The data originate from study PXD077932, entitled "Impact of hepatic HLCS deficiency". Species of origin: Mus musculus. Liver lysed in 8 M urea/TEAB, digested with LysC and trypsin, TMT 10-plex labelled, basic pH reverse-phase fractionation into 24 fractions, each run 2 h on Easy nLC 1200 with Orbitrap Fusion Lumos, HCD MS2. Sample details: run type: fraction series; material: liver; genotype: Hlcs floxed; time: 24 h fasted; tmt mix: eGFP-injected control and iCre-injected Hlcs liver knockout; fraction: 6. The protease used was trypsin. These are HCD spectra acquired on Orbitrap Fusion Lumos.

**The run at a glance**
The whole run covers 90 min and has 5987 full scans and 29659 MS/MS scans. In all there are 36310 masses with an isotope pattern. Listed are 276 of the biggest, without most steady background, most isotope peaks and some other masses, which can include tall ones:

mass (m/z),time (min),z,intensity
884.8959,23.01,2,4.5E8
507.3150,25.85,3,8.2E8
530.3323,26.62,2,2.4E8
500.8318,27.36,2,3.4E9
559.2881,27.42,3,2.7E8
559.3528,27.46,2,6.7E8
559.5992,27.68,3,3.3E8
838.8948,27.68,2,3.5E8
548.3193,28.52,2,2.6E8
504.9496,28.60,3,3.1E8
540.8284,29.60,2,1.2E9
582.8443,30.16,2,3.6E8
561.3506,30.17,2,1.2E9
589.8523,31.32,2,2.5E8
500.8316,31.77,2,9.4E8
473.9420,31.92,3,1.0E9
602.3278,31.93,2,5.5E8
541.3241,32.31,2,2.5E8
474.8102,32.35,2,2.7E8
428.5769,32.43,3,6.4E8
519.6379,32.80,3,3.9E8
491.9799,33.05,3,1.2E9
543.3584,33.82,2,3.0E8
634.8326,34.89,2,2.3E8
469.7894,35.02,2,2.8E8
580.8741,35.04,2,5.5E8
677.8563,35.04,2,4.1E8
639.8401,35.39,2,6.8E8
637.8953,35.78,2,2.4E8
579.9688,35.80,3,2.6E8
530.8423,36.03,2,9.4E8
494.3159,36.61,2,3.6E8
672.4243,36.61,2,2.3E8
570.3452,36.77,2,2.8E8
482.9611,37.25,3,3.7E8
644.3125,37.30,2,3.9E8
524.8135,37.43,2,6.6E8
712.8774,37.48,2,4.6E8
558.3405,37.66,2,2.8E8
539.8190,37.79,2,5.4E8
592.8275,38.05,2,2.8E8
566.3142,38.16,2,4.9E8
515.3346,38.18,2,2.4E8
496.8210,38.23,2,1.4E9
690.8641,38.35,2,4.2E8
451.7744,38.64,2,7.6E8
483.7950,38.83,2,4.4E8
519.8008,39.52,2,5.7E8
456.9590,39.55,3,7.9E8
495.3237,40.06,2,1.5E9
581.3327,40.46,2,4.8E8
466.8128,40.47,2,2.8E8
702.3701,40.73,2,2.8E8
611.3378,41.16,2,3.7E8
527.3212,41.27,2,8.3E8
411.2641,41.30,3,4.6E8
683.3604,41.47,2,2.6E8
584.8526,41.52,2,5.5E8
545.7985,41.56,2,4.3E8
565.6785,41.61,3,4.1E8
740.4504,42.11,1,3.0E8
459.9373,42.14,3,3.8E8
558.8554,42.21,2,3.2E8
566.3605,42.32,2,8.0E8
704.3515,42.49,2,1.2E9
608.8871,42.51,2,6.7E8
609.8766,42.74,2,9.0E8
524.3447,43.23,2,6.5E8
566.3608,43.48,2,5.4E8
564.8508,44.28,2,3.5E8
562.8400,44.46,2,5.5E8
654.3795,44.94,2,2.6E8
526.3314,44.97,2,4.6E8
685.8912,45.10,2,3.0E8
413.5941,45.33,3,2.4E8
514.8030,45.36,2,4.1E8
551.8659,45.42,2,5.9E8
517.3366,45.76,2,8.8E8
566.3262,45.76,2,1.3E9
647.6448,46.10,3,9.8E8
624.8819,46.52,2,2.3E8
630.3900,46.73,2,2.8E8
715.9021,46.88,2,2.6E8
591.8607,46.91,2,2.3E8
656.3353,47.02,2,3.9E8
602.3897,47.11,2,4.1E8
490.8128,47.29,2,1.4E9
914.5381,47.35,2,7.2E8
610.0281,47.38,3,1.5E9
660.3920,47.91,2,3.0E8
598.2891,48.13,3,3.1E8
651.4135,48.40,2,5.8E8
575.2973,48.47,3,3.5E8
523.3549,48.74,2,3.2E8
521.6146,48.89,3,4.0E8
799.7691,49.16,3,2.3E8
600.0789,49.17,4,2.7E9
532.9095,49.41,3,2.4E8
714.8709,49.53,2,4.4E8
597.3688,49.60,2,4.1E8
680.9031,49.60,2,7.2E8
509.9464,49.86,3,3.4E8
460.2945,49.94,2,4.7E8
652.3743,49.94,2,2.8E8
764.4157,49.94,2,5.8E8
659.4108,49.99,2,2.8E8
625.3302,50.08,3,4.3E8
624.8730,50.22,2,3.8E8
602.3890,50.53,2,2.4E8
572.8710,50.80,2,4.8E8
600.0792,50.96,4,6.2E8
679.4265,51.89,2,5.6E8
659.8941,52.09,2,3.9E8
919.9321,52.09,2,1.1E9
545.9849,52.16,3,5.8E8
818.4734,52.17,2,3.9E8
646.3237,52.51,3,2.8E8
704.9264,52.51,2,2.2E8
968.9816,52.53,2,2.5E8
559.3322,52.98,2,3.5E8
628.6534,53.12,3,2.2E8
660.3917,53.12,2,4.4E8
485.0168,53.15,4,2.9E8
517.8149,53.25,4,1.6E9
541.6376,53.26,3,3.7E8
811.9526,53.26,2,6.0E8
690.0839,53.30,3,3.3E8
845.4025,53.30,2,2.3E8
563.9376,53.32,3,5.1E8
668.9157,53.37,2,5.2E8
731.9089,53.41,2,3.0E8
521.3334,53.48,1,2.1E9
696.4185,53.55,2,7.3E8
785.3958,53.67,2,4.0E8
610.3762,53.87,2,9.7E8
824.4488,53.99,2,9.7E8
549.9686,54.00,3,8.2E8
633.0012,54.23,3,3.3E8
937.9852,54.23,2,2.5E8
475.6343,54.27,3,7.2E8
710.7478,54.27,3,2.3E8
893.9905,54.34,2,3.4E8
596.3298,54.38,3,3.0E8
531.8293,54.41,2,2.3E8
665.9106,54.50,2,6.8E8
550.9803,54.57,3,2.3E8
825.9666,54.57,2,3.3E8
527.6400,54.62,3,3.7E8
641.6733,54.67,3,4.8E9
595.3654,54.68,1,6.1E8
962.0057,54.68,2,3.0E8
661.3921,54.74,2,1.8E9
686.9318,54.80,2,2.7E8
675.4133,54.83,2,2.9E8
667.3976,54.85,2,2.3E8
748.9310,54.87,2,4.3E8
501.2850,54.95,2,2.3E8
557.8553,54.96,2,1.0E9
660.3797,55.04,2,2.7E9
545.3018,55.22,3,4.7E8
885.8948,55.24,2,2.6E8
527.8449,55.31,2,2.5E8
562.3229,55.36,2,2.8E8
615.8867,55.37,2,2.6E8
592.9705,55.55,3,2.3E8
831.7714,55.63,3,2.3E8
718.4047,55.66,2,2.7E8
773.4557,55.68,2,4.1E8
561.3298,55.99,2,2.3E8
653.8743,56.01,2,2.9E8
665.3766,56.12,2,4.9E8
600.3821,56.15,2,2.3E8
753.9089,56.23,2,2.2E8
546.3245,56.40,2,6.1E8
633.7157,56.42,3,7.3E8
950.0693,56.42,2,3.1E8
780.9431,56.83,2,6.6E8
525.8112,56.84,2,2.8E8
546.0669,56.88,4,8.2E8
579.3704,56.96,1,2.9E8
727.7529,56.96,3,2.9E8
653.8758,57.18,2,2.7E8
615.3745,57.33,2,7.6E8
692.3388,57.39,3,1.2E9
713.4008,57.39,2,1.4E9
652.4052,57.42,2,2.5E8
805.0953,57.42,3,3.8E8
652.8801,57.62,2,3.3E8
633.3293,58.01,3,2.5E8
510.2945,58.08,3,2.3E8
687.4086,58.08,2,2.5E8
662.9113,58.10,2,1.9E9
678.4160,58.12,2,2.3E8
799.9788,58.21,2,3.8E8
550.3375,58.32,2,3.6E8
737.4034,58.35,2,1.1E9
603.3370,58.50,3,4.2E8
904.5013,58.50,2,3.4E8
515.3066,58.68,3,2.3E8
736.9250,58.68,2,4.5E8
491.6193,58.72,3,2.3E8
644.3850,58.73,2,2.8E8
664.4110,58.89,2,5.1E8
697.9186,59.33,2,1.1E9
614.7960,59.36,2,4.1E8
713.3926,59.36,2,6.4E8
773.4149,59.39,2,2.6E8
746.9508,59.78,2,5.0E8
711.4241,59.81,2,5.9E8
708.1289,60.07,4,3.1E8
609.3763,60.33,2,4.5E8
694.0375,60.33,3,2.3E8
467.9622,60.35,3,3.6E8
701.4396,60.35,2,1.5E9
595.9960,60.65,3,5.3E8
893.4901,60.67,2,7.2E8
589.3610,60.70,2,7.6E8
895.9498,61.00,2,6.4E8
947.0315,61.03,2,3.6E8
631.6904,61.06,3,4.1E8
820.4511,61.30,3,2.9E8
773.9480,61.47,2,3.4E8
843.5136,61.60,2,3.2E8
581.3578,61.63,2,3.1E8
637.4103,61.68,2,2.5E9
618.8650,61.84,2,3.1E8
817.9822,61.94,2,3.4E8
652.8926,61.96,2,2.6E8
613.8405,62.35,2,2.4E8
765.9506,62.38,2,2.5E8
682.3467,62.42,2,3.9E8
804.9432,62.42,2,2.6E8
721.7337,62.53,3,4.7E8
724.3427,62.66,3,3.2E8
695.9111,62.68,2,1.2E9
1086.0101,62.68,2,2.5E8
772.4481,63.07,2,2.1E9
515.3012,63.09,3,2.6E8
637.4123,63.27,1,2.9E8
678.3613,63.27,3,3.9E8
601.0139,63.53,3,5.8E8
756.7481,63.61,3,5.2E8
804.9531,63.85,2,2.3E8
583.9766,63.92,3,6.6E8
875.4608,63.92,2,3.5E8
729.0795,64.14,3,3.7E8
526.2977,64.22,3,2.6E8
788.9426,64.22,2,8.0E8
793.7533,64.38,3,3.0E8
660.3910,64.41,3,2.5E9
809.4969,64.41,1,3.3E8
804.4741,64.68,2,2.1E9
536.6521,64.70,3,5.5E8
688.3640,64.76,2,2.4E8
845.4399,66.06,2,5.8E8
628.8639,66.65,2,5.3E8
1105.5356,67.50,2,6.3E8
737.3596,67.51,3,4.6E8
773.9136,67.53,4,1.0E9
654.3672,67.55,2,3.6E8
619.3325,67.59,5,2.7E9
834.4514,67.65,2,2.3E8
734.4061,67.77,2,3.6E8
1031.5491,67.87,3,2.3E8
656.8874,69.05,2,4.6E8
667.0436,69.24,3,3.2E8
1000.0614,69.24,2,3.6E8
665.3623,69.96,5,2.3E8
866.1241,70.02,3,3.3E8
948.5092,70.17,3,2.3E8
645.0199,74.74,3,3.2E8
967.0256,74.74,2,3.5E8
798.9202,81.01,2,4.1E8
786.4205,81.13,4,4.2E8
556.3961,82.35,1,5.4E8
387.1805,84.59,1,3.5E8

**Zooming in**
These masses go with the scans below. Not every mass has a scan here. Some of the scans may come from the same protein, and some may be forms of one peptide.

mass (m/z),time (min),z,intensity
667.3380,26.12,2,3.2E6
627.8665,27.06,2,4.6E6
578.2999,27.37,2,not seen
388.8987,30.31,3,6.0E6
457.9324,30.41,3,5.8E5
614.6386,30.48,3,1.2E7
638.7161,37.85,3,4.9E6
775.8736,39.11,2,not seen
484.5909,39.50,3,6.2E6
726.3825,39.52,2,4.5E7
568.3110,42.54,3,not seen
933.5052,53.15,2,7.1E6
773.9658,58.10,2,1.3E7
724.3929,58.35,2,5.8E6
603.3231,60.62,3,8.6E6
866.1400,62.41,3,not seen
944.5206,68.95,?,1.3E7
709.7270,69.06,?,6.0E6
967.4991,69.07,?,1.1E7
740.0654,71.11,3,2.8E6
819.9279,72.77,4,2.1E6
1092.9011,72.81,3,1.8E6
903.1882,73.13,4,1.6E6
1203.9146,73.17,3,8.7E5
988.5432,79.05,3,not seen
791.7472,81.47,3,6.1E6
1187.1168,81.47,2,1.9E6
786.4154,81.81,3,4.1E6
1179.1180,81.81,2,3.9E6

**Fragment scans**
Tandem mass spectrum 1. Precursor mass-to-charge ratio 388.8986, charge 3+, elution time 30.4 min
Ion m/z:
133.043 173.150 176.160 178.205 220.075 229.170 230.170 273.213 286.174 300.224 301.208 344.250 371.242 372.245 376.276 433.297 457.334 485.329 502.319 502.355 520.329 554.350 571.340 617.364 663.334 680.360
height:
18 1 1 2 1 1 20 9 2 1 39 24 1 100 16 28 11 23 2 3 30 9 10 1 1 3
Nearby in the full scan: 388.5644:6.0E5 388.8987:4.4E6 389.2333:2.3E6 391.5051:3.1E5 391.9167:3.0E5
Ion assignments:
133.04: immonium C(cam)
230.17: cleaved tag
273.21: a1
301.21: b1
344.25: a2
372.25: b2
376.28: y1
433.30: y2
457.33: a3
485.33: b3
502.32: y3-H2O
520.33: y3
663.33: y4-NH3
680.36: y4
Interpretation: (tmt)-AAIC(cam)SGK(tmt), firm
From: Glyceraldehyde-3-phosphate dehydrogenase (Gapdh, P16858)

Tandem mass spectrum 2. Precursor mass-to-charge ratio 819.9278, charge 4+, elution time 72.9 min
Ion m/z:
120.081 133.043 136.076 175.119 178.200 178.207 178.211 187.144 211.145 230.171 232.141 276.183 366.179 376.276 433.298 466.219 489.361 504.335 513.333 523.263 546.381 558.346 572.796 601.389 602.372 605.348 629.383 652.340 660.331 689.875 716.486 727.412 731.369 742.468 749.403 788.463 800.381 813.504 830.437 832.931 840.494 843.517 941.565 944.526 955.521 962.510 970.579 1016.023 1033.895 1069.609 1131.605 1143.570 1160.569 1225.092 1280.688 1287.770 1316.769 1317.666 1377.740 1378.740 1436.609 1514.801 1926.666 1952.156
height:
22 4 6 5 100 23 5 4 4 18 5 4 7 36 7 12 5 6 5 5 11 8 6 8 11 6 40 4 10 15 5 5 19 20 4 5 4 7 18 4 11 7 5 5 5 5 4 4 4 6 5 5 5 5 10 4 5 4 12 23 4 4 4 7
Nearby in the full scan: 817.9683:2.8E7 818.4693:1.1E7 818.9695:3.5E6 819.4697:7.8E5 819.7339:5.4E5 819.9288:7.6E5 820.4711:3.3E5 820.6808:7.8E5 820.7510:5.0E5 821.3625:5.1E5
Ion assignments:
120.08: immonium F
133.04: immonium C(cam)
175.12: y1
230.17: cleaved tag
558.35: b4
601.39: a5
629.38: b5
727.41: y6
742.47: b6
813.50: b7
840.49: y7
941.57: b8
955.52: y8
962.51: y17-H2O 2+
1280.69: y11
1377.74: y12
1514.80: y13
Interpretation: (tmt)-LGGTALAQC(cam)FSQLGEHPPDLDLPENLVR, good
From: Phosphoribosylformylglycinamidine synthase (Pfas, Q5SUR0)

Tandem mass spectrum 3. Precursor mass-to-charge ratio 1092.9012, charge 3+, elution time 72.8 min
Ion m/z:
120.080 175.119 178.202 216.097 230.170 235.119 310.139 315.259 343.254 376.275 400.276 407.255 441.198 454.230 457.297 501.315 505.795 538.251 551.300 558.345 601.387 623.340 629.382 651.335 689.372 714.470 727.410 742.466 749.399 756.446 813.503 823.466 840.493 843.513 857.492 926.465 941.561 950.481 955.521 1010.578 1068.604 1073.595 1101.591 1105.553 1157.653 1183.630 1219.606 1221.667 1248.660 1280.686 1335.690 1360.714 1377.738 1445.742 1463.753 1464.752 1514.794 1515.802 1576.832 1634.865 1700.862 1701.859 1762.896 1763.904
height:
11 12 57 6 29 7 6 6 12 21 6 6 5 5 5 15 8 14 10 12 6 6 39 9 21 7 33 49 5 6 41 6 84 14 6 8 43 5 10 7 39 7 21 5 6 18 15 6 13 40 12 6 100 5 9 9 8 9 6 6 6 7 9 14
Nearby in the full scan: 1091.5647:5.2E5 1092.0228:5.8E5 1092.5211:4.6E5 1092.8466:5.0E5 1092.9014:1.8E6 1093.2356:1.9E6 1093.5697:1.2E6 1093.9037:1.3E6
The same neutral mass as scan 2, at another charge and at about the same time. The peaks in common include that scan's b8, y1, y6, y7, y8, y11, y12 and y13.
Ion assignments:
120.08: immonium F
175.12: y1
216.10: internal SQ
230.17: cleaved tag
235.12: internal HP
310.14: internal PPD
315.26: a1
343.25: b1
400.28: b2
441.20: internal PDLD
454.23: internal LPEN
457.30: b3
501.32: y4
538.25: internal PPDLD
558.35: b4
601.39: a5
629.38: b5
651.34: internal PPDLDL
689.37: y12 2+
714.47: a6
727.41: y6
742.47: b6
813.50: b7
823.47: y7-NH3
840.49: y7
941.56: b8
950.48: b16 2+
955.52: y8
1068.60: y9
1073.60: a9
1101.59: b9
1183.63: y10
1248.66: b10
1280.69: y11
1335.69: b11
1360.71: y12-NH3
1377.74: y12
1463.75: b12
1464.75: b12 M+1
1514.79: y13
1515.80: y13 M+1
1576.83: b13
1700.86: y15
1701.86: y15 M+1
1762.90: b15
1763.90: b15 M+1
Interpretation: (tmt)-LGGTALAQC(cam)FSQLGEHPPDLDLPENLVR, firm
From: Phosphoribosylformylglycinamidine synthase (Pfas, Q5SUR0)

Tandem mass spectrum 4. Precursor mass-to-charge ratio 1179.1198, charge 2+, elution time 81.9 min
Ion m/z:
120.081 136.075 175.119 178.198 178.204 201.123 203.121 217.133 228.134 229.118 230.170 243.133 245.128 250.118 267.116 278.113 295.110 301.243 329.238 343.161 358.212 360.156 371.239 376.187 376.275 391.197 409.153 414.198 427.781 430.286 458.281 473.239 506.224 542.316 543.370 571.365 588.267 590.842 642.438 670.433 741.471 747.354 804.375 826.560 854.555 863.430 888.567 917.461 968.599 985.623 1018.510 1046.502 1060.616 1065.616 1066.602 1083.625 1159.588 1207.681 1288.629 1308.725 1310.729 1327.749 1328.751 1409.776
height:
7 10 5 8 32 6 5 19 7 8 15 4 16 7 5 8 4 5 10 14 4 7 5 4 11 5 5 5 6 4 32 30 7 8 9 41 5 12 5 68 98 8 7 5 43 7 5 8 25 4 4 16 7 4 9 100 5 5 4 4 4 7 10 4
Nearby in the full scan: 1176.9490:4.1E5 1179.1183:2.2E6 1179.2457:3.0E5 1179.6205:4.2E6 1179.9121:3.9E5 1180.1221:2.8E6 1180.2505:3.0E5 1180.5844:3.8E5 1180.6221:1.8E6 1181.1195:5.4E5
Ion assignments:
120.08: immonium F
136.08: immonium Y
201.12: internal ID-CO
217.13: internal PF-CO
228.13: internal IN
229.12: internal ID
230.17: cleaved tag
243.13: internal EI
245.13: internal PF
250.12: internal NY-CO
267.12: internal YM-CO
278.11: internal NY
295.11: internal YM
301.24: a1
329.24: b1
343.16: internal IND
358.21: internal PFI
360.16: internal DPF
376.19: internal FID
391.20: internal LNY
409.15: internal NYM
414.20: internal AIND
430.29: a2
458.28: b2
473.24: internal DPFI
506.22: internal DLNY
543.37: a3
571.37: b3
642.44: a4
670.43: b4
741.47: b5
826.56: a6
854.56: b6
968.60: b7
1065.62: b8-H2O
1066.60: b8-NH3
1083.63: b8
1310.73: b10-NH3
1327.75: b10
1328.75: b10 M+1
Interpretation: (tmt)-VEIVAINDPFIDLNYMVY, firm
From: Glyceraldehyde-3-phosphate dehydrogenase (Gapdh, P16858)

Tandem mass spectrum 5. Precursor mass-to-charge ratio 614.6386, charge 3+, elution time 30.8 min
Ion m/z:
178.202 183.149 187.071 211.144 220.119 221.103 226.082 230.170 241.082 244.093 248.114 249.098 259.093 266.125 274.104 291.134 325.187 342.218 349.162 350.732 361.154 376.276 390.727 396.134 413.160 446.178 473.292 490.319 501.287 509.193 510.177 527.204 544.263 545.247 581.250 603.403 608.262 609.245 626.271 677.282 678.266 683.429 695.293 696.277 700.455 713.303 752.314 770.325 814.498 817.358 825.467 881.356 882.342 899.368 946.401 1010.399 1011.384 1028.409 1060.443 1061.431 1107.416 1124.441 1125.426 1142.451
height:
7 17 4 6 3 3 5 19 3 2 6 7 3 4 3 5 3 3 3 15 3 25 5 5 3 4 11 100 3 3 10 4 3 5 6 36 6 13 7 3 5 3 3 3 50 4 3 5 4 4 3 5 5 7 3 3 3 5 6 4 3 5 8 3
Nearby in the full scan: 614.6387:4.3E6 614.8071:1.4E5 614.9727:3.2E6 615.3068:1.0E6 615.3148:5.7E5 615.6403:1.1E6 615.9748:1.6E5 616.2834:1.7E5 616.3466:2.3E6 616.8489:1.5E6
Ion assignments:
183.15: internal PL-CO
187.07: internal GE
211.14: internal PL
226.08: internal EN-H2O
230.17: cleaved tag
241.08: internal EE-H2O
244.09: internal EN
248.11: b2-H2O
249.10: b2-NH3
259.09: internal EE
266.13: b2
274.10: internal SGE
325.19: internal NPL
342.22: y4-NH3 2+
349.16: b3-CH4SO
350.73: y4 2+
361.15: internal M(ox)NV
376.28: y1
396.13: b3-NH3
413.16: b3
473.29: y2-NH3
490.32: y2
509.19: b4-H2O
510.18: b4-NH3
527.20: b4
603.40: y3
608.26: b5-H2O
609.25: b5-NH3
626.27: b5
683.43: y4-NH3
695.29: b6-H2O
696.28: b6-NH3
700.46: y4
713.30: b6
752.31: b7-H2O
770.33: b7
814.50: y5
881.36: b8-H2O
882.34: b8-NH3
899.37: b8
1010.40: b9-H2O
1011.38: b9-NH3
1028.41: b9
1124.44: b10-H2O
1125.43: b10-NH3
1142.45: b10
Interpretation: QHM(ox)NVSGEENPLNK(tmt), firm
From: Aminopeptidase B (Rnpep, Q8VCT3)

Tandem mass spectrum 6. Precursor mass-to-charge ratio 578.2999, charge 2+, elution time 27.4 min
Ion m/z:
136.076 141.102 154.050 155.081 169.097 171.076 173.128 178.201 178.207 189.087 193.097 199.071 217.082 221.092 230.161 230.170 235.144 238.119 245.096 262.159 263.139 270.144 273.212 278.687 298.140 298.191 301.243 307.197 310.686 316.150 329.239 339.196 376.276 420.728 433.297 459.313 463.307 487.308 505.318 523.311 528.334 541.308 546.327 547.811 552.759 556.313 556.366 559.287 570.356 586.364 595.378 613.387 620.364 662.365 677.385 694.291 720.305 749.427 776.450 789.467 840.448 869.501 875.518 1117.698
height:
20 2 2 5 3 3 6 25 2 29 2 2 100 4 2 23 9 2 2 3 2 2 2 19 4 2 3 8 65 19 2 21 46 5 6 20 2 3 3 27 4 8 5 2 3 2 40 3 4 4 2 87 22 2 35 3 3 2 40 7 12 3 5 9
Ion assignments:
136.08: immonium Y
155.08: internal GP
189.09: a2
193.10: internal YG-CO
199.07: b2-H2O
217.08: b2
221.09: internal YG
230.17: cleaved tag
235.14: internal VY-CO
245.10: internal PM(ox)
263.14: internal VY
298.14: b3-H2O
307.20: y4-CH4SO 2+
316.15: b3
339.20: y4 2+
376.28: y1
420.73: y5 2+
459.31: y2-CH4SO
523.31: y2
556.37: y3-CH4SO
613.39: y4-CH4SO
620.36: y3
677.39: y4
776.45: y5-CH4SO
840.45: y5
875.52: y6-CH4SO
Interpretation: SEVYGPM(ox)K(tmt), firm
From: Aminopeptidase N (Anpep, P97449)

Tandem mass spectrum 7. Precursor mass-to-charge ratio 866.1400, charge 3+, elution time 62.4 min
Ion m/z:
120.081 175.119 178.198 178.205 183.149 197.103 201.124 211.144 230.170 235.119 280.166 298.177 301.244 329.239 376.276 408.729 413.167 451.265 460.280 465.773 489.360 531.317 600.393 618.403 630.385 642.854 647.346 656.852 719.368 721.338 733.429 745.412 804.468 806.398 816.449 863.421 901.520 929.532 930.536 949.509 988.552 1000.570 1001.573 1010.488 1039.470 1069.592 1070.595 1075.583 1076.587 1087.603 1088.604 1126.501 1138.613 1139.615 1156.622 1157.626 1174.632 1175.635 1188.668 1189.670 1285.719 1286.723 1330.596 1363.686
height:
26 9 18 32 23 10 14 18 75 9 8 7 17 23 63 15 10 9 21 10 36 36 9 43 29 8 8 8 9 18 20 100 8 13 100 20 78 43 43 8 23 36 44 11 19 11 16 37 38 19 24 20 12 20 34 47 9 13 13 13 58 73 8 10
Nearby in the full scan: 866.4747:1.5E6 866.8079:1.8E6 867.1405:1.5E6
Ion assignments:
183.15: internal PL-CO
201.12: internal LS
211.14: internal PL
230.17: cleaved tag
235.12: internal HP
280.17: internal PLS-H2O
298.18: internal PLS
301.24: a1
329.24: b1
376.28: y1
413.17: internal PADE
451.27: y6 2+
460.28: b2
489.36: y2
531.32: b3
600.39: y3-H2O
618.40: y3
630.39: b4
647.35: b11-H2O 2+
733.43: y4
745.41: b5
804.47: y5
816.45: b6
901.52: y6
929.53: b7
930.54: b7 M+1
988.55: y7
1000.57: b8
1001.57: b8 M+1
1069.59: b9-H2O
1075.58: y8
1076.59: y8 M+1
1087.60: b9
1088.60: b9 M+1
1156.62: b10-H2O
1157.63: b10-H2O M+1
1174.63: b10
1188.67: y9
1189.67: y9 M+1
1285.72: y10
1286.72: y10 M+1
Interpretation: (tmt)-VMAVDALASSHPLSSPADEIK(tmt), firm
From: Aminopeptidase N (Anpep, P97449)

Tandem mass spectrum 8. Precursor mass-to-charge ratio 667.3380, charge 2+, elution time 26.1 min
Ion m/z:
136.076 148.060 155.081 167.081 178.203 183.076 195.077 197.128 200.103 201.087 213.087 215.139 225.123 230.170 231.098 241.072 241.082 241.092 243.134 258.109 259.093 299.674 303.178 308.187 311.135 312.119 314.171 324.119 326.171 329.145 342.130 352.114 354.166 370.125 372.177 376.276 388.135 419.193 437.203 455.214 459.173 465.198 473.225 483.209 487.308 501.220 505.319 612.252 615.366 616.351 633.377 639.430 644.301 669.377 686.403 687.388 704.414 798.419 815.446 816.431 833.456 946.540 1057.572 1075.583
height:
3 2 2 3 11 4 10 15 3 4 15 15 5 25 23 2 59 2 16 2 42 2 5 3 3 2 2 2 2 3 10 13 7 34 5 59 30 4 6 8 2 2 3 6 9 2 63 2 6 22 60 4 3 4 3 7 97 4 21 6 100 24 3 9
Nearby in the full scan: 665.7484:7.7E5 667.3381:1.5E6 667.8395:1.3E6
Ion assignments:
183.08: internal EA-H2O
200.10: internal AQ
201.09: internal EA
215.14: internal EI-CO
225.12: internal EI-H2O
230.17: cleaved tag
231.10: a2
241.08: b2-H2O
243.13: internal EI
258.11: internal QE
259.09: b2
311.14: internal EAQ-H2O
314.17: internal IEA
329.15: internal EAQ
354.17: internal EEI-H2O
370.13: b3-H2O
372.18: internal EEI
376.28: y1
388.14: b3
473.23: a4
483.21: b4-H2O
487.31: y2-H2O
501.22: b4
505.32: y2
612.25: b5-H2O
615.37: y3-H2O
616.35: y3-NH3
633.38: y3
686.40: y4-H2O
687.39: y4-NH3
704.41: y4
815.45: y5-H2O
816.43: y5-NH3
833.46: y5
946.54: y6
1057.57: y7-H2O
1075.58: y7
Interpretation: EEEIEAQEK(tmt), firm
From: DnaJ homolog subfamily C member 8 (Dnajc8, Q6NZB0)

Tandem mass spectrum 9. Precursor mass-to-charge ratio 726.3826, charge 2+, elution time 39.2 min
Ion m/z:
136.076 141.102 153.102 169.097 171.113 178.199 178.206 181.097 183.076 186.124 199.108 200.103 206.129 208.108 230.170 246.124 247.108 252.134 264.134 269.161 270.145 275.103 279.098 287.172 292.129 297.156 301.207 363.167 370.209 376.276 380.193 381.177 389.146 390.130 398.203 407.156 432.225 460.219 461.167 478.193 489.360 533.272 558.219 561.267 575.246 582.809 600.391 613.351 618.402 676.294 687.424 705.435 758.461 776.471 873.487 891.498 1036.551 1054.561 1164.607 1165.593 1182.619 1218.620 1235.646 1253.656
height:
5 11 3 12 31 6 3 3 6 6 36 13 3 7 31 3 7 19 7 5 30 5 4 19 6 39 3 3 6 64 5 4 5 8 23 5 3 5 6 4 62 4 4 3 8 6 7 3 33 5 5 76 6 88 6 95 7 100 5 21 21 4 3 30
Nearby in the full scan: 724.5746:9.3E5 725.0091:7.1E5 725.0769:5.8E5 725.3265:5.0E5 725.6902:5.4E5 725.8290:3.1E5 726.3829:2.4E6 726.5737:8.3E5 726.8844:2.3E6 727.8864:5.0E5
Ion assignments:
136.08: immonium Y
141.10: internal PA-CO
169.10: internal PA
171.11: a2
181.10: b2-H2O
199.11: b2
200.10: internal AQ
230.17: cleaved tag
252.13: b3-H2O
264.13: internal QY-CO
270.15: b3
279.10: internal YD
292.13: internal QY
297.16: internal PAQ
363.17: internal AQY
370.21: a4
376.28: y1
380.19: b4-H2O
381.18: b4-NH3
398.20: b4
407.16: internal QYD
460.22: internal PAQY
478.19: internal AQYD
489.36: y2
533.27: a5
561.27: b5
575.25: internal PAQYD
582.81: y8-H2O 2+
600.39: y3-H2O
618.40: y3
676.29: b6
687.42: y4-H2O
705.44: y4
758.46: y5-H2O
776.47: y5
873.49: y6-H2O
891.50: y6
1036.55: y7-H2O
1054.56: y7
1164.61: y8-H2O
1165.59: y8-NH3
1182.62: y8
1235.65: y9-H2O
1253.66: y9
Interpretation: TPAQYDASELK(tmt), firm
From: Annexin A2 (Anxa2, P07356)

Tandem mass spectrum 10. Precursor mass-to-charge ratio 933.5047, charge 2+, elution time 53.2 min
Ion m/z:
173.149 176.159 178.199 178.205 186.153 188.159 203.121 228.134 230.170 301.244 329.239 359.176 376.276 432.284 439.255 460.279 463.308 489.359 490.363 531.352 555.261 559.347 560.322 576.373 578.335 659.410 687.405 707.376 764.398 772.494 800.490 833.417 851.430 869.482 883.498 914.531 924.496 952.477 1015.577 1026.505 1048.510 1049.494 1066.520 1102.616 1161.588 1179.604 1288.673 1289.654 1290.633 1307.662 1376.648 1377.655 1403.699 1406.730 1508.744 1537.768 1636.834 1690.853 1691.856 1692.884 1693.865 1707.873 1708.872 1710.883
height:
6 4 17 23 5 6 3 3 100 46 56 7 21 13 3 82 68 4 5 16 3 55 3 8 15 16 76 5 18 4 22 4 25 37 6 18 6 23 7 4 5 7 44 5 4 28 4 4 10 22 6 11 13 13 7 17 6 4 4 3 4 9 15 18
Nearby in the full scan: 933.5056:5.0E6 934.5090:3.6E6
Ion assignments:
228.13: internal VQ
230.17: cleaved tag
301.24: a1
329.24: b1
359.18: internal MVQ
376.28: y1
432.28: a2
460.28: b2
463.31: y2
531.35: a3
559.35: b3
560.32: y3-H2O
578.34: y3
659.41: a4
687.41: b4
707.38: y4
764.40: y5
772.49: a5
800.49: b5
833.42: y6-H2O
851.43: y6
914.53: b6
924.50: prec-H2O 2+
952.48: y7
1015.58: b7
1048.51: y8-H2O
1049.49: y8-NH3
1066.52: y8
1102.62: b8
1161.59: y9-H2O
1179.60: y9
1288.67: b10
1289.65: y10-H2O
1290.63: y10-NH3
1307.66: y10
1403.70: b11
1406.73: y11
1537.77: y12
Interpretation: (tmt)-VMVQINTSGEDSK(tmt), firm
From: Pyridoxal phosphate homeostasis protein (Plpbp, Q9Z2Y8)

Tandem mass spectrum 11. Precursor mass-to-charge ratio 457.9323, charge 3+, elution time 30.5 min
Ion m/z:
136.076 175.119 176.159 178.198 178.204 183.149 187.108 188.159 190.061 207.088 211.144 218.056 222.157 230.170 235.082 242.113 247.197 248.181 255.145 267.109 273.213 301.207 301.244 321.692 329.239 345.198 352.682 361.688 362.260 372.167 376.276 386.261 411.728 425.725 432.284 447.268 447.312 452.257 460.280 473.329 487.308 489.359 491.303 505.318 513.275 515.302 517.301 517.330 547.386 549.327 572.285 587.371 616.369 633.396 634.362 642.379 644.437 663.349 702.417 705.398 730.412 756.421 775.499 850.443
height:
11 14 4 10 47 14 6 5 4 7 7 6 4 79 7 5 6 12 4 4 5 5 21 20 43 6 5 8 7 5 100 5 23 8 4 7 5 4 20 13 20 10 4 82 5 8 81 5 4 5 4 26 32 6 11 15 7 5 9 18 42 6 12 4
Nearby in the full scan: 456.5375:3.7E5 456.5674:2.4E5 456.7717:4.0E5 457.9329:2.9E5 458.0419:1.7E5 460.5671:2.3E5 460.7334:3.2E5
Ion assignments:
230.17: cleaved tag
267.11: internal HE
301.24: a1
321.69: y3 2+
329.24: b1
376.28: y1
425.73: b6-NH3 2+
432.28: a2
452.26: prec-NH3 3+
460.28: b2
487.31: y2-H2O
505.32: y2
513.28: y7-H2O 2+
517.30: b3
616.37: b4
642.38: y3
702.42: a5
730.41: b5
756.42: y4
850.44: b6-NH3
Interpretation: (tmt)-VMGVNHEK(tmt), firm
From: Glyceraldehyde-3-phosphate dehydrogenase (Gapdh, P16858)

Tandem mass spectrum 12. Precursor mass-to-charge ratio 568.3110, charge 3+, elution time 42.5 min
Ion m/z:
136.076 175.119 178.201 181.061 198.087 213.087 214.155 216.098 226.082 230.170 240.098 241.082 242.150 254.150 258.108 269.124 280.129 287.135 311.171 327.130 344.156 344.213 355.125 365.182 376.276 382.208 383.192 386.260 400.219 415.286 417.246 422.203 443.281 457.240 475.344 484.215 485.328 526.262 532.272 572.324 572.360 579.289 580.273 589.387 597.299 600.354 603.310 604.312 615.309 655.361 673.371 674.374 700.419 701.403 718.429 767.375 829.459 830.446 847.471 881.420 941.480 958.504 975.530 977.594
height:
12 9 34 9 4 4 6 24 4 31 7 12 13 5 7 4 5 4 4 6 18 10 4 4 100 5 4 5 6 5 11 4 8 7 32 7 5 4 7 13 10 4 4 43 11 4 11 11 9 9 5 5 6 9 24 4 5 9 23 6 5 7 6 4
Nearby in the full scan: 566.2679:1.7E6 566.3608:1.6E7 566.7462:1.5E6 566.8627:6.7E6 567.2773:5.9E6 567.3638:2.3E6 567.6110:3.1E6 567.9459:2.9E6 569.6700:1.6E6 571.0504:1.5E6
Ion assignments:
198.09: b2-H2O
214.16: internal QL-CO
216.10: b2
230.17: cleaved tag
240.10: internal QE-H2O
242.15: internal QL
258.11: internal QE
327.13: b3-NH3
344.16: b3
376.28: y1
400.22: internal QLSA
457.24: b4
475.34: y2
526.26: b5-H2O
572.36: y3-NH3
589.39: y3
597.30: b6-H2O
615.31: b6
700.42: y4-H2O
701.40: y4-NH3
718.43: y4
829.46: y5-H2O
830.45: y5-NH3
847.47: y5
958.50: y6-NH3
975.53: y6
Interpretation: SQQLSALQEENVK(tmt), firm
From: CAP-Gly domain-containing linker protein 1 (Clip1, Q922J3)

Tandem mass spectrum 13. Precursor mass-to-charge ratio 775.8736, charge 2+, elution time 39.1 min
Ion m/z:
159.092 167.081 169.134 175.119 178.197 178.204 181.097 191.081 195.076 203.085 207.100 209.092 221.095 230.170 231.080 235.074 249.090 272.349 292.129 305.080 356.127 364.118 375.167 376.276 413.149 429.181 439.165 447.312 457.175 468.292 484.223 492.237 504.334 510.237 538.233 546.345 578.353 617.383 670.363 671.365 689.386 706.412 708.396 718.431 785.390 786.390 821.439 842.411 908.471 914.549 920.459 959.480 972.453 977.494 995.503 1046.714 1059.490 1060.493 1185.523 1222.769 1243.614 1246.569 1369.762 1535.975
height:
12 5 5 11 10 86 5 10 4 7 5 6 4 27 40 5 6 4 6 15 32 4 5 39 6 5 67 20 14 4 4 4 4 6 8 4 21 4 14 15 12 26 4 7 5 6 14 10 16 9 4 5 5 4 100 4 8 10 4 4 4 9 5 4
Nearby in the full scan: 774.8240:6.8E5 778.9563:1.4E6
Ion assignments: -
Interpretation: no confident match

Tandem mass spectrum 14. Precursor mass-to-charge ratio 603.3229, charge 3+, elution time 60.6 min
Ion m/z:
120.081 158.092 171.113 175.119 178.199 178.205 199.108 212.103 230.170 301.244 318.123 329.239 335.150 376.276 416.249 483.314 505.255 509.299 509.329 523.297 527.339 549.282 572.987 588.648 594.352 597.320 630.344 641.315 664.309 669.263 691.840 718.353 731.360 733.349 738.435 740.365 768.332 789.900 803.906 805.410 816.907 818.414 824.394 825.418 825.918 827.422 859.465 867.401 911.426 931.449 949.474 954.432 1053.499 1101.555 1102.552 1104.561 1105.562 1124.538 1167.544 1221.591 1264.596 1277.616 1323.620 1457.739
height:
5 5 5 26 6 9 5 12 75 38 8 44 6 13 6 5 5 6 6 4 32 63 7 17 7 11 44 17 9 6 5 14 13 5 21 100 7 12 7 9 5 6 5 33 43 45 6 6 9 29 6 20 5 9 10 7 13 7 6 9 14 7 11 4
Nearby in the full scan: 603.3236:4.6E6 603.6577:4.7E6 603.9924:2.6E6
Ion assignments: -
Interpretation: not identified

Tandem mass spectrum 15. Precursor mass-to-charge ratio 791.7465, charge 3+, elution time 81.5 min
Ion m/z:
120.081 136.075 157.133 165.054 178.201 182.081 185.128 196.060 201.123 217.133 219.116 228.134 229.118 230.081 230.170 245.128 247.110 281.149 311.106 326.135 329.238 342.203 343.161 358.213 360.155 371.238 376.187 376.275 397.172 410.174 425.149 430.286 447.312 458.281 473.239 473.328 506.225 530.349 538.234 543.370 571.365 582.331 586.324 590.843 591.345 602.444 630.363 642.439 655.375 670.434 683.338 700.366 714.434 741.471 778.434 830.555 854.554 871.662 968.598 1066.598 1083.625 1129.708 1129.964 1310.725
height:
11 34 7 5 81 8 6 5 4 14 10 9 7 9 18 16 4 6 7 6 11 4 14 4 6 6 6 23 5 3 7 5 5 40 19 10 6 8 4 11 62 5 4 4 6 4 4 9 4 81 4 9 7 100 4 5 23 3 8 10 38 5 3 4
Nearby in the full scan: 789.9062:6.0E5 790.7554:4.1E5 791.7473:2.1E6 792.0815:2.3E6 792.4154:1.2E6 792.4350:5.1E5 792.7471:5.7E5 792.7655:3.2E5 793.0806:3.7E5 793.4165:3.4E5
Relative to scan 4, the neutral mass is about 15.99 Da heavier. The peaks in common include scan 4's b1, b2, b3, b4, b5, b6, b7 and b8.
Ion assignments:
120.08: immonium F
136.08: immonium Y
157.13: internal AI-CO
182.08: y1
185.13: internal AI
201.12: internal ID-CO
217.13: internal PF-CO
219.12: internal M(ox)V-CO
228.13: internal IN
229.12: internal ID
230.17: cleaved tag
245.13: internal PF
247.11: internal M(ox)V
281.15: y2
311.11: internal YM(ox)
329.24: b1
342.20: internal EIV
343.16: internal IND
358.21: internal PFI
360.16: internal DPF
376.19: internal FID
410.17: y3-H2O
425.15: internal NYM(ox)
430.29: a2
458.28: b2
473.24: internal DPFI
506.23: internal DLNY
538.23: internal LNYM(ox)
543.37: a3
571.37: b3
586.32: internal PFIDL
642.44: a4
670.43: b4
700.37: internal PFIDLN
741.47: b5
854.55: b6
968.60: b7
1066.60: b8-NH3
1083.63: b8
1310.73: b10-NH3
Interpretation: (tmt)-VEIVAINDPFIDLNYM(ox)VY, firm
From: Glyceraldehyde-3-phosphate dehydrogenase (Gapdh, P16858)

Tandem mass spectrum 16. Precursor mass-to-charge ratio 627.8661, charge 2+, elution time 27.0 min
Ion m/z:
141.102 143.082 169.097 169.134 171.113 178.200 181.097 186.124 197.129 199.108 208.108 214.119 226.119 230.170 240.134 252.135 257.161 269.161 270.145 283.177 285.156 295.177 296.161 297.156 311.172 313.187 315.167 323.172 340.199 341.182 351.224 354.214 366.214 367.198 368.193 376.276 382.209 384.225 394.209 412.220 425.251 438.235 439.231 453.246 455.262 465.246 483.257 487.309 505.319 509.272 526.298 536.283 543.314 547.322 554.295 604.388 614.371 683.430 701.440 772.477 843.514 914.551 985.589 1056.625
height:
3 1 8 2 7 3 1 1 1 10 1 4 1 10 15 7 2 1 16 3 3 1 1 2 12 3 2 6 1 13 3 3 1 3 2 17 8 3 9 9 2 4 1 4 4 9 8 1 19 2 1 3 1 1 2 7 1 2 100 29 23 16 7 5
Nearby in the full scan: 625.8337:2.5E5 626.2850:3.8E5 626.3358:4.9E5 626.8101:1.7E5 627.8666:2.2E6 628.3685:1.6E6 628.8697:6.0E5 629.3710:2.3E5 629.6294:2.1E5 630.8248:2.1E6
Ion assignments:
141.10: internal PA-CO
143.08: internal AA
169.10: internal PA
169.13: internal PV-CO
171.11: a2
181.10: b2-H2O
197.13: internal PV
199.11: b2
214.12: internal AAA
230.17: cleaved tag
240.13: internal PAA
252.14: b3-H2O
270.15: b3
285.16: internal AAAA
311.17: internal PAAA
313.19: a4
323.17: b4-H2O
341.18: b4
376.28: y1
382.21: internal PAAAA
384.23: a5
394.21: b5-H2O
412.22: b5
453.25: internal PAAAAA
455.26: a6
465.25: b6-H2O
483.26: b6
487.31: y2-H2O
505.32: y2
526.30: a7
536.28: b7-H2O
554.30: b7
604.39: y3
683.43: y4-H2O
701.44: y4
772.48: y5
843.51: y6
914.55: y7
985.59: y8
1056.63: y9
Interpretation: TPAAAAAPVEK(tmt), firm
From: CAP-Gly domain-containing linker protein 1 (Clip1, Q922J3)

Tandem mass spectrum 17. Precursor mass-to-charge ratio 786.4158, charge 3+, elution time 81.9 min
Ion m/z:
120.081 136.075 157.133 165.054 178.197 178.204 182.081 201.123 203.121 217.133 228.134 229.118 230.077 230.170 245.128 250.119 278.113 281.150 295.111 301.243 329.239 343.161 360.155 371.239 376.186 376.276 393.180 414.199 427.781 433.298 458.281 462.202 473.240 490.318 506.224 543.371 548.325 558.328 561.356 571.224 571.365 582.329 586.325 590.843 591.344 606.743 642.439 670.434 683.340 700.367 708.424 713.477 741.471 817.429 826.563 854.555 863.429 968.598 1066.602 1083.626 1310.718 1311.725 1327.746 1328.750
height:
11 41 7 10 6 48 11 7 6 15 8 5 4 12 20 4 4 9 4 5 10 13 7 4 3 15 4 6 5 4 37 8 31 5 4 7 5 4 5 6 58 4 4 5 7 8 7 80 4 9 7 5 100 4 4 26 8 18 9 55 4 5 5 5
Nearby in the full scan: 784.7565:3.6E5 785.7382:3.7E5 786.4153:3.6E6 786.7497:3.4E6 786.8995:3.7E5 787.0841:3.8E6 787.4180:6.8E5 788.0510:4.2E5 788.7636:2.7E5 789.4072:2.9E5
The same neutral mass as scan 4, at another charge and at about the same time. Recurring here: scan 4's b2, b3, b4, b5, b6, b7, b8 and b10.
Ion assignments:
120.08: immonium F
136.08: immonium Y
182.08: y1
201.12: internal ID-CO
217.13: internal PF-CO
228.13: internal IN
229.12: internal ID
230.08: internal ND
230.17: cleaved tag
245.13: internal PF
250.12: internal NY-CO
278.11: internal NY
281.15: y2
295.11: internal YM
301.24: a1
329.24: b1
343.16: internal IND
360.16: internal DPF
376.19: internal FID
414.20: internal AIND
458.28: b2
473.24: internal DPFI
506.22: internal DLNY
543.37: a3
571.37: b3
586.33: internal PFIDL
642.44: a4
670.43: b4
700.37: internal PFIDLN
713.48: a5
741.47: b5
826.56: a6
854.56: b6
968.60: b7
1066.60: b8-NH3
1083.63: b8
1310.72: b10-NH3
1311.73: b10-NH3 M+1
1327.75: b10
1328.75: b10 M+1
Interpretation: (tmt)-VEIVAINDPFIDLNYMVY, firm
From: Glyceraldehyde-3-phosphate dehydrogenase (Gapdh, P16858)

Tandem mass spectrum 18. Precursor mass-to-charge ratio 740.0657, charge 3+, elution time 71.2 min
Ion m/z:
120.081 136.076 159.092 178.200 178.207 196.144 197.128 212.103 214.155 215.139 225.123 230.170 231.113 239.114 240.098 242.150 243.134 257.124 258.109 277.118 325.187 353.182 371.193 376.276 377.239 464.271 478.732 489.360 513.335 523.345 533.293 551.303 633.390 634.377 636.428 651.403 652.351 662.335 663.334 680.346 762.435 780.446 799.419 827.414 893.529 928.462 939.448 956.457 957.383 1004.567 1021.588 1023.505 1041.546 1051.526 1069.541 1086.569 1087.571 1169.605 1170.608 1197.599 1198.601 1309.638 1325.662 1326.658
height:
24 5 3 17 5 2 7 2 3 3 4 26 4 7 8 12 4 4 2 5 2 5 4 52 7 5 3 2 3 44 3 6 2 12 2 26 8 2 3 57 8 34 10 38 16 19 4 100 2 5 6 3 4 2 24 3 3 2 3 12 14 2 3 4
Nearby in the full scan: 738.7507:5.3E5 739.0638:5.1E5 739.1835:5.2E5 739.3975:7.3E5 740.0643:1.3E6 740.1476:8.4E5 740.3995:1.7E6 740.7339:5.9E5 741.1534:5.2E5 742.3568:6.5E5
Ion assignments:
120.08: immonium F
214.16: internal LQ-CO
215.14: internal EL-CO
225.12: internal EL-H2O
230.17: cleaved tag
240.10: internal EQ-H2O
242.15: internal LQ
243.13: internal EL
257.12: internal QQ
258.11: internal EQ
277.12: internal EF
353.18: internal ELQ-H2O
371.19: internal ELQ
376.28: y1
377.24: b1
464.27: b2
523.35: y2
533.29: b3-H2O
551.30: b3
633.39: y3-H2O
634.38: y3-NH3
651.40: y3
652.35: a4
662.34: b4-H2O
680.35: b4
762.44: y4-H2O
780.45: y4
799.42: a5
827.41: b5
893.53: y5
928.46: a6
956.46: b6
1004.57: y6-NH3
1021.59: y6
1041.55: a7
1051.53: b7-H2O
1069.54: b7
1169.61: a8
1170.61: a8 M+1
1197.60: b8
1198.60: b8 M+1
1325.66: b9
1326.66: b9 M+1
Interpretation: (tmt)-FSSEFELQQLEQFK(tmt), firm
From: Aminopeptidase N (Anpep, P97449)

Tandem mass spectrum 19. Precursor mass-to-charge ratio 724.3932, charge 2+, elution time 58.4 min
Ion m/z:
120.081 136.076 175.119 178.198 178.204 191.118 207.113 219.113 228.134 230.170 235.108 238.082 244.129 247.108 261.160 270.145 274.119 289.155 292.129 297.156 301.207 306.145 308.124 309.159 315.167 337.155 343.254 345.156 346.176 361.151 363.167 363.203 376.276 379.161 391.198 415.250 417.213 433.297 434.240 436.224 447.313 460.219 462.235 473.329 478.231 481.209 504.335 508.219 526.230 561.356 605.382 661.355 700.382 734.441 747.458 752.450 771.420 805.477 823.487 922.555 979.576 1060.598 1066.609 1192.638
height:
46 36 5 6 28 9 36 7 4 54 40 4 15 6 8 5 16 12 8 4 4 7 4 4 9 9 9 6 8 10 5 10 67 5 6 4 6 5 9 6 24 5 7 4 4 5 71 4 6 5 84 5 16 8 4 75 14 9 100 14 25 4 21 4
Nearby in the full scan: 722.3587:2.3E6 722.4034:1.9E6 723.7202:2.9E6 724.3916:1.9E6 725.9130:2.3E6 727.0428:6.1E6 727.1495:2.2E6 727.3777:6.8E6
Ion assignments:
120.08: immonium F
136.08: immonium Y
191.12: internal AF-CO
207.11: a2
219.11: internal AF
228.13: internal GVA
230.17: cleaved tag
235.11: b2
244.13: internal SGV
274.12: internal FSG-H2O
292.13: internal FSG
306.15: internal AFS
315.17: internal SGVA
363.17: internal AFSG
376.28: y1
391.20: internal FSGV
447.31: y2
504.34: y3
508.22: b5-H2O
526.23: b5
605.38: y4
734.44: y5-H2O
752.45: y5
805.48: y6-H2O
823.49: y6
922.56: y7
979.58: y8
1066.61: y9
Interpretation: YAFSGVAFTGAK(tmt), firm
From: Thymidylate kinase (Dtymk, P97930)

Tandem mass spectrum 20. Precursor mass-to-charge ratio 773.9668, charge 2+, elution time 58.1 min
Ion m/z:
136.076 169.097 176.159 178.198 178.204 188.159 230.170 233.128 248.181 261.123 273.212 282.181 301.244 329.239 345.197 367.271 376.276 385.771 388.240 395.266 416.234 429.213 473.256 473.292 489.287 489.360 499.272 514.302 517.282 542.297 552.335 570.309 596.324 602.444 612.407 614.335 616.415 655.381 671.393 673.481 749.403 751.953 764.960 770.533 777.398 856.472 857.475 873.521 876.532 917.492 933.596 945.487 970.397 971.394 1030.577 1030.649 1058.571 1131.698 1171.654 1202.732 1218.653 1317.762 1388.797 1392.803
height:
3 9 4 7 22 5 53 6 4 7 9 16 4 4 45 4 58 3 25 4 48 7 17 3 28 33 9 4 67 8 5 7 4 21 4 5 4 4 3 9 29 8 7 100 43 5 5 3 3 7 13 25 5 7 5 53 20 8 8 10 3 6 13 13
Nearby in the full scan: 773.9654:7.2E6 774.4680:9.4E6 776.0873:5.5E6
Ion assignments:
136.08: immonium Y
169.10: internal PA
230.17: cleaved tag
233.13: internal PY-CO
261.12: internal PY
282.18: internal PAL
345.20: b1
376.28: y1
385.77: y5 2+
388.24: a2
395.27: internal PALI
416.23: b2
429.21: internal PYPA
489.29: a3
489.36: y2
499.27: b3-H2O
517.28: b3
542.30: internal PYPAL
596.32: b4-H2O
602.44: y3
614.34: b4
655.38: internal PYPALI
673.48: y4
749.40: a5
764.96: prec-H2O 2+
770.53: y5
777.40: b5
917.49: a7
933.60: y6
945.49: b7
1030.58: a8
1030.65: y7
1058.57: b8
1131.70: y8
1171.65: b9
1202.73: y9
Interpretation: (tmt)-DATPYPALIK(tmt), firm
From: Insulin-degrading enzyme (Ide, Q9JHR7)

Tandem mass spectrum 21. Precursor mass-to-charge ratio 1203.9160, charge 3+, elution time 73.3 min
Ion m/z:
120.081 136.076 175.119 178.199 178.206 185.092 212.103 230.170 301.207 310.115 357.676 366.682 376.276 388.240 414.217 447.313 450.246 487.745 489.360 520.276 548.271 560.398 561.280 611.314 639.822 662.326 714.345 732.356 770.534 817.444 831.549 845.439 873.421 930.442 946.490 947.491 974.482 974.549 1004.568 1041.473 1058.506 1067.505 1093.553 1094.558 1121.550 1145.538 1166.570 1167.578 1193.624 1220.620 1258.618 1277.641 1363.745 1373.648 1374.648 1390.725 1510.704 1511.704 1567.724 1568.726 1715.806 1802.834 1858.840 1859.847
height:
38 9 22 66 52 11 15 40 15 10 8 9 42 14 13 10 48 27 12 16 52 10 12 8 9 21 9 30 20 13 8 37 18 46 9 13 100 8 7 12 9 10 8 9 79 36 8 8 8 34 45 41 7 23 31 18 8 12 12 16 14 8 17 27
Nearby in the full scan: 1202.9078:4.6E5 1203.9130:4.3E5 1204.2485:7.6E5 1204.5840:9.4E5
Ion assignments:
120.08: immonium F
175.12: y1
185.09: internal PS
212.10: internal PN
230.17: cleaved tag
301.21: b1
310.12: internal GHD
388.24: b2
450.25: y3
520.28: a3
548.27: b3
662.33: y5
714.35: b5-H2O
732.36: b5
817.44: a6
845.44: b6
873.42: y7
930.44: y8
946.49: a7
974.48: b7
1041.47: y9-NH3
1058.51: y9
1093.55: a8
1094.56: a8 M+1
1121.55: b8
1145.54: y10
1220.62: b9
1258.62: y11
1277.64: b10
1373.65: y12
1374.65: y25-NH3 2+
1390.73: b11
1510.70: y13
1511.70: y13 M+1
1567.72: y14
1568.73: y14 M+1
1858.84: y17
1859.85: y17 M+1
Interpretation: (tmt)-ASC(cam)PSLEFVGLM(ox)TIGSFGHDLSQGPNPDFQR, firm
From: Pyridoxal phosphate homeostasis protein (Plpbp, Q9Z2Y8)

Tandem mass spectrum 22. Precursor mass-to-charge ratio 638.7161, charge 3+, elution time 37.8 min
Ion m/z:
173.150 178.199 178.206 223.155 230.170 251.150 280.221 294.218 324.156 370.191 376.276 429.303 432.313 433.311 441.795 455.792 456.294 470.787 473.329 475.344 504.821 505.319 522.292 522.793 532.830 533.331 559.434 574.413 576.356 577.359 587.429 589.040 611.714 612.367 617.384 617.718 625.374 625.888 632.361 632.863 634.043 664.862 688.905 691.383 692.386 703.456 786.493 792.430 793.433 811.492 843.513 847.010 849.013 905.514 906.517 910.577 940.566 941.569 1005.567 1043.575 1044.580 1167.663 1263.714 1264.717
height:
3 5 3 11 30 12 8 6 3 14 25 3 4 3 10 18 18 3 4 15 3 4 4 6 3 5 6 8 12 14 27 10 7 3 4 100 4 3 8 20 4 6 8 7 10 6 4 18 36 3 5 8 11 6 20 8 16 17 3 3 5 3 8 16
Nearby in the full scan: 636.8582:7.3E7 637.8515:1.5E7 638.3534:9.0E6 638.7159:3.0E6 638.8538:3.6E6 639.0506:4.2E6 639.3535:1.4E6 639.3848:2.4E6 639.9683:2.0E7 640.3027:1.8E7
Ion assignments:
230.17: cleaved tag
294.22: b1 2+
376.28: y1
455.79: b4 2+
456.29: b4 2+ M+1
475.34: y2
532.83: b6 2+
559.43: a1
574.41: y3
587.43: b1
617.38: prec-CH4SO 3+
703.46: y4
786.49: y5-CH4SO
843.51: y6-CH4SO
910.58: b4
940.57: y7-CH4SO
941.57: y7-CH4SO M+1
1263.71: y10-CH4SO
Interpretation: (tmt)-K(tmt)PPEPGM(ox)EVVK(tmt), firm
From: Phosphoribosylformylglycinamidine synthase (Pfas, Q5SUR0)

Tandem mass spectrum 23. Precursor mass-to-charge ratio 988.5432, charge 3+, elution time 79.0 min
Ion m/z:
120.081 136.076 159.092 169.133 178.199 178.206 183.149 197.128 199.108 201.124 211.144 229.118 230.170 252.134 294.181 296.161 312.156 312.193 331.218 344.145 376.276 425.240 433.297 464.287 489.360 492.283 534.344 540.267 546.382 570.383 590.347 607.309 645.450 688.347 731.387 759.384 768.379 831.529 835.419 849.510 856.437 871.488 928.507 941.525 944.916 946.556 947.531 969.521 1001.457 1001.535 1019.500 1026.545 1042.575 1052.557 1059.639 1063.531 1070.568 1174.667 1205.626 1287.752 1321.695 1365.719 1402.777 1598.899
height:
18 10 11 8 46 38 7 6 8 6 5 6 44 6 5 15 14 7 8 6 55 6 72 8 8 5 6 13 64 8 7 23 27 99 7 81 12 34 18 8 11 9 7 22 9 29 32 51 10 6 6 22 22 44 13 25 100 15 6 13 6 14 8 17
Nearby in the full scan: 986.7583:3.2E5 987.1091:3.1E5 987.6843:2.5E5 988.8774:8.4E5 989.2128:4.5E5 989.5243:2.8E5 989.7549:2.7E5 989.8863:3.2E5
Ion assignments:
159.09: immonium W
169.13: internal PV-CO
183.15: internal PL-CO
197.13: internal PV
199.11: internal TP
201.12: internal DL-CO
211.14: internal PL
229.12: internal DL
230.17: cleaved tag
294.18: internal PLT-H2O
296.16: internal TPP
312.16: internal PVD
312.19: internal PLT
331.22: b1
344.15: internal DLD
376.28: y1
425.24: internal PVDL
433.30: y2
492.28: internal PPTPV
540.27: internal PVDLD
546.38: y3
607.31: internal PPTPVD
645.45: y4
688.35: b5
731.39: a6
759.38: b6
831.53: y5
856.44: b7
941.53: a8
946.56: y6
947.53: y15 2+
969.52: b8
1042.58: a9
1052.56: b9-H2O
1059.64: y7
1070.57: b9
1174.67: y8
1287.75: y9
1365.72: b12
1402.78: y10
1598.90: y12
Interpretation: (tmt)-TGQGDAPLTPPTPVDLDLDWVLGK(tmt), firm
From: Phosphoribosylformylglycinamidine synthase (Pfas, Q5SUR0)

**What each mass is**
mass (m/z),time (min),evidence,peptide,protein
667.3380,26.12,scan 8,EEEIEAQEK(tmt),Dnajc8
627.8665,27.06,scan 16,TPAAAAAPVEK(tmt),Clip1
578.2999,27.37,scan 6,SEVYGPM(ox)K(tmt),Anpep
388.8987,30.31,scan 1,(tmt)-AAIC(cam)SGK(tmt),Gapdh
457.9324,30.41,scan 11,(tmt)-VMGVNHEK(tmt),Gapdh
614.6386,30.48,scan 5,QHM(ox)NVSGEENPLNK(tmt),Rnpep
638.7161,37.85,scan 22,(tmt)-K(tmt)PPEPGM(ox)EVVK(tmt),Pfas
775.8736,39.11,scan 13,no label,-
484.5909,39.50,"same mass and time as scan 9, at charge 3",TPAQYDASELK(tmt),Anxa2
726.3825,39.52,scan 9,TPAQYDASELK(tmt),Anxa2
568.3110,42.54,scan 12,SQQLSALQEENVK(tmt),Clip1
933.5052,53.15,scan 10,(tmt)-VMVQINTSGEDSK(tmt),Plpbp
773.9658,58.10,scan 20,(tmt)-DATPYPALIK(tmt),Ide
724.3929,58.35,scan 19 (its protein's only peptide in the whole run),YAFSGVAFTGAK(tmt),Dtymk (rests on one peptide)
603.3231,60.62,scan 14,no label,-
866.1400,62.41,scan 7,(tmt)-VMAVDALASSHPLSSPADEIK(tmt),Anpep
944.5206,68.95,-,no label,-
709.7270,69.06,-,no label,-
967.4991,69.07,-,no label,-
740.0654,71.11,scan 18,(tmt)-FSSEFELQQLEQFK(tmt),Anpep
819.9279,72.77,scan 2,(tmt)-LGGTALAQC(cam)FSQLGEHPPDLDLPENLVR,Pfas
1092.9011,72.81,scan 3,(tmt)-LGGTALAQC(cam)FSQLGEHPPDLDLPENLVR,Pfas
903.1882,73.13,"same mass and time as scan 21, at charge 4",(tmt)-ASC(cam)PSLEFVGLM(ox)TIGSFGHDLSQGPNPDFQR,Plpbp
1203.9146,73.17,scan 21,(tmt)-ASC(cam)PSLEFVGLM(ox)TIGSFGHDLSQGPNPDFQR,Plpbp
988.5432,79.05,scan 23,(tmt)-TGQGDAPLTPPTPVDLDLDWVLGK(tmt),Pfas
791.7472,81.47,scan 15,(tmt)-VEIVAINDPFIDLNYM(ox)VY,Gapdh
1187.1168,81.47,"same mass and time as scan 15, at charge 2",(tmt)-VEIVAINDPFIDLNYM(ox)VY,Gapdh
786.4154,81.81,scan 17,(tmt)-VEIVAINDPFIDLNYMVY,Gapdh
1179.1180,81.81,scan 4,(tmt)-VEIVAINDPFIDLNYMVY,Gapdh

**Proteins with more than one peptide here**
- Scans 1, 4, 11, 15 and 17: 3 peptides of Glyceraldehyde-3-phosphate dehydrogenase (Gapdh, P16858). These scans cover residues 19-43 and 130-137 of its 333 residues.
- Scans 2, 3, 22 and 23: 3 peptides of Phosphoribosylformylglycinamidine synthase (Pfas, Q5SUR0). These scans cover residues 441-451, 611-634 and 862-889 of its 1337 residues.
- Scans 6, 7 and 18: 3 peptides of Aminopeptidase N (Anpep, P97449). These scans cover residues 442-462, 711-718 and 908-921 of its 966 residues.
- Scans 10 and 21: 2 peptides of Pyridoxal phosphate homeostasis protein (Plpbp, Q9Z2Y8). These scans cover residues 141-153 and 170-200 of its 274 residues.
- Scans 12 and 16: 2 peptides of CAP-Gly domain-containing linker protein 1 (Clip1, Q922J3). These scans cover residues 25-35 and 1122-1134 of its 1391 residues.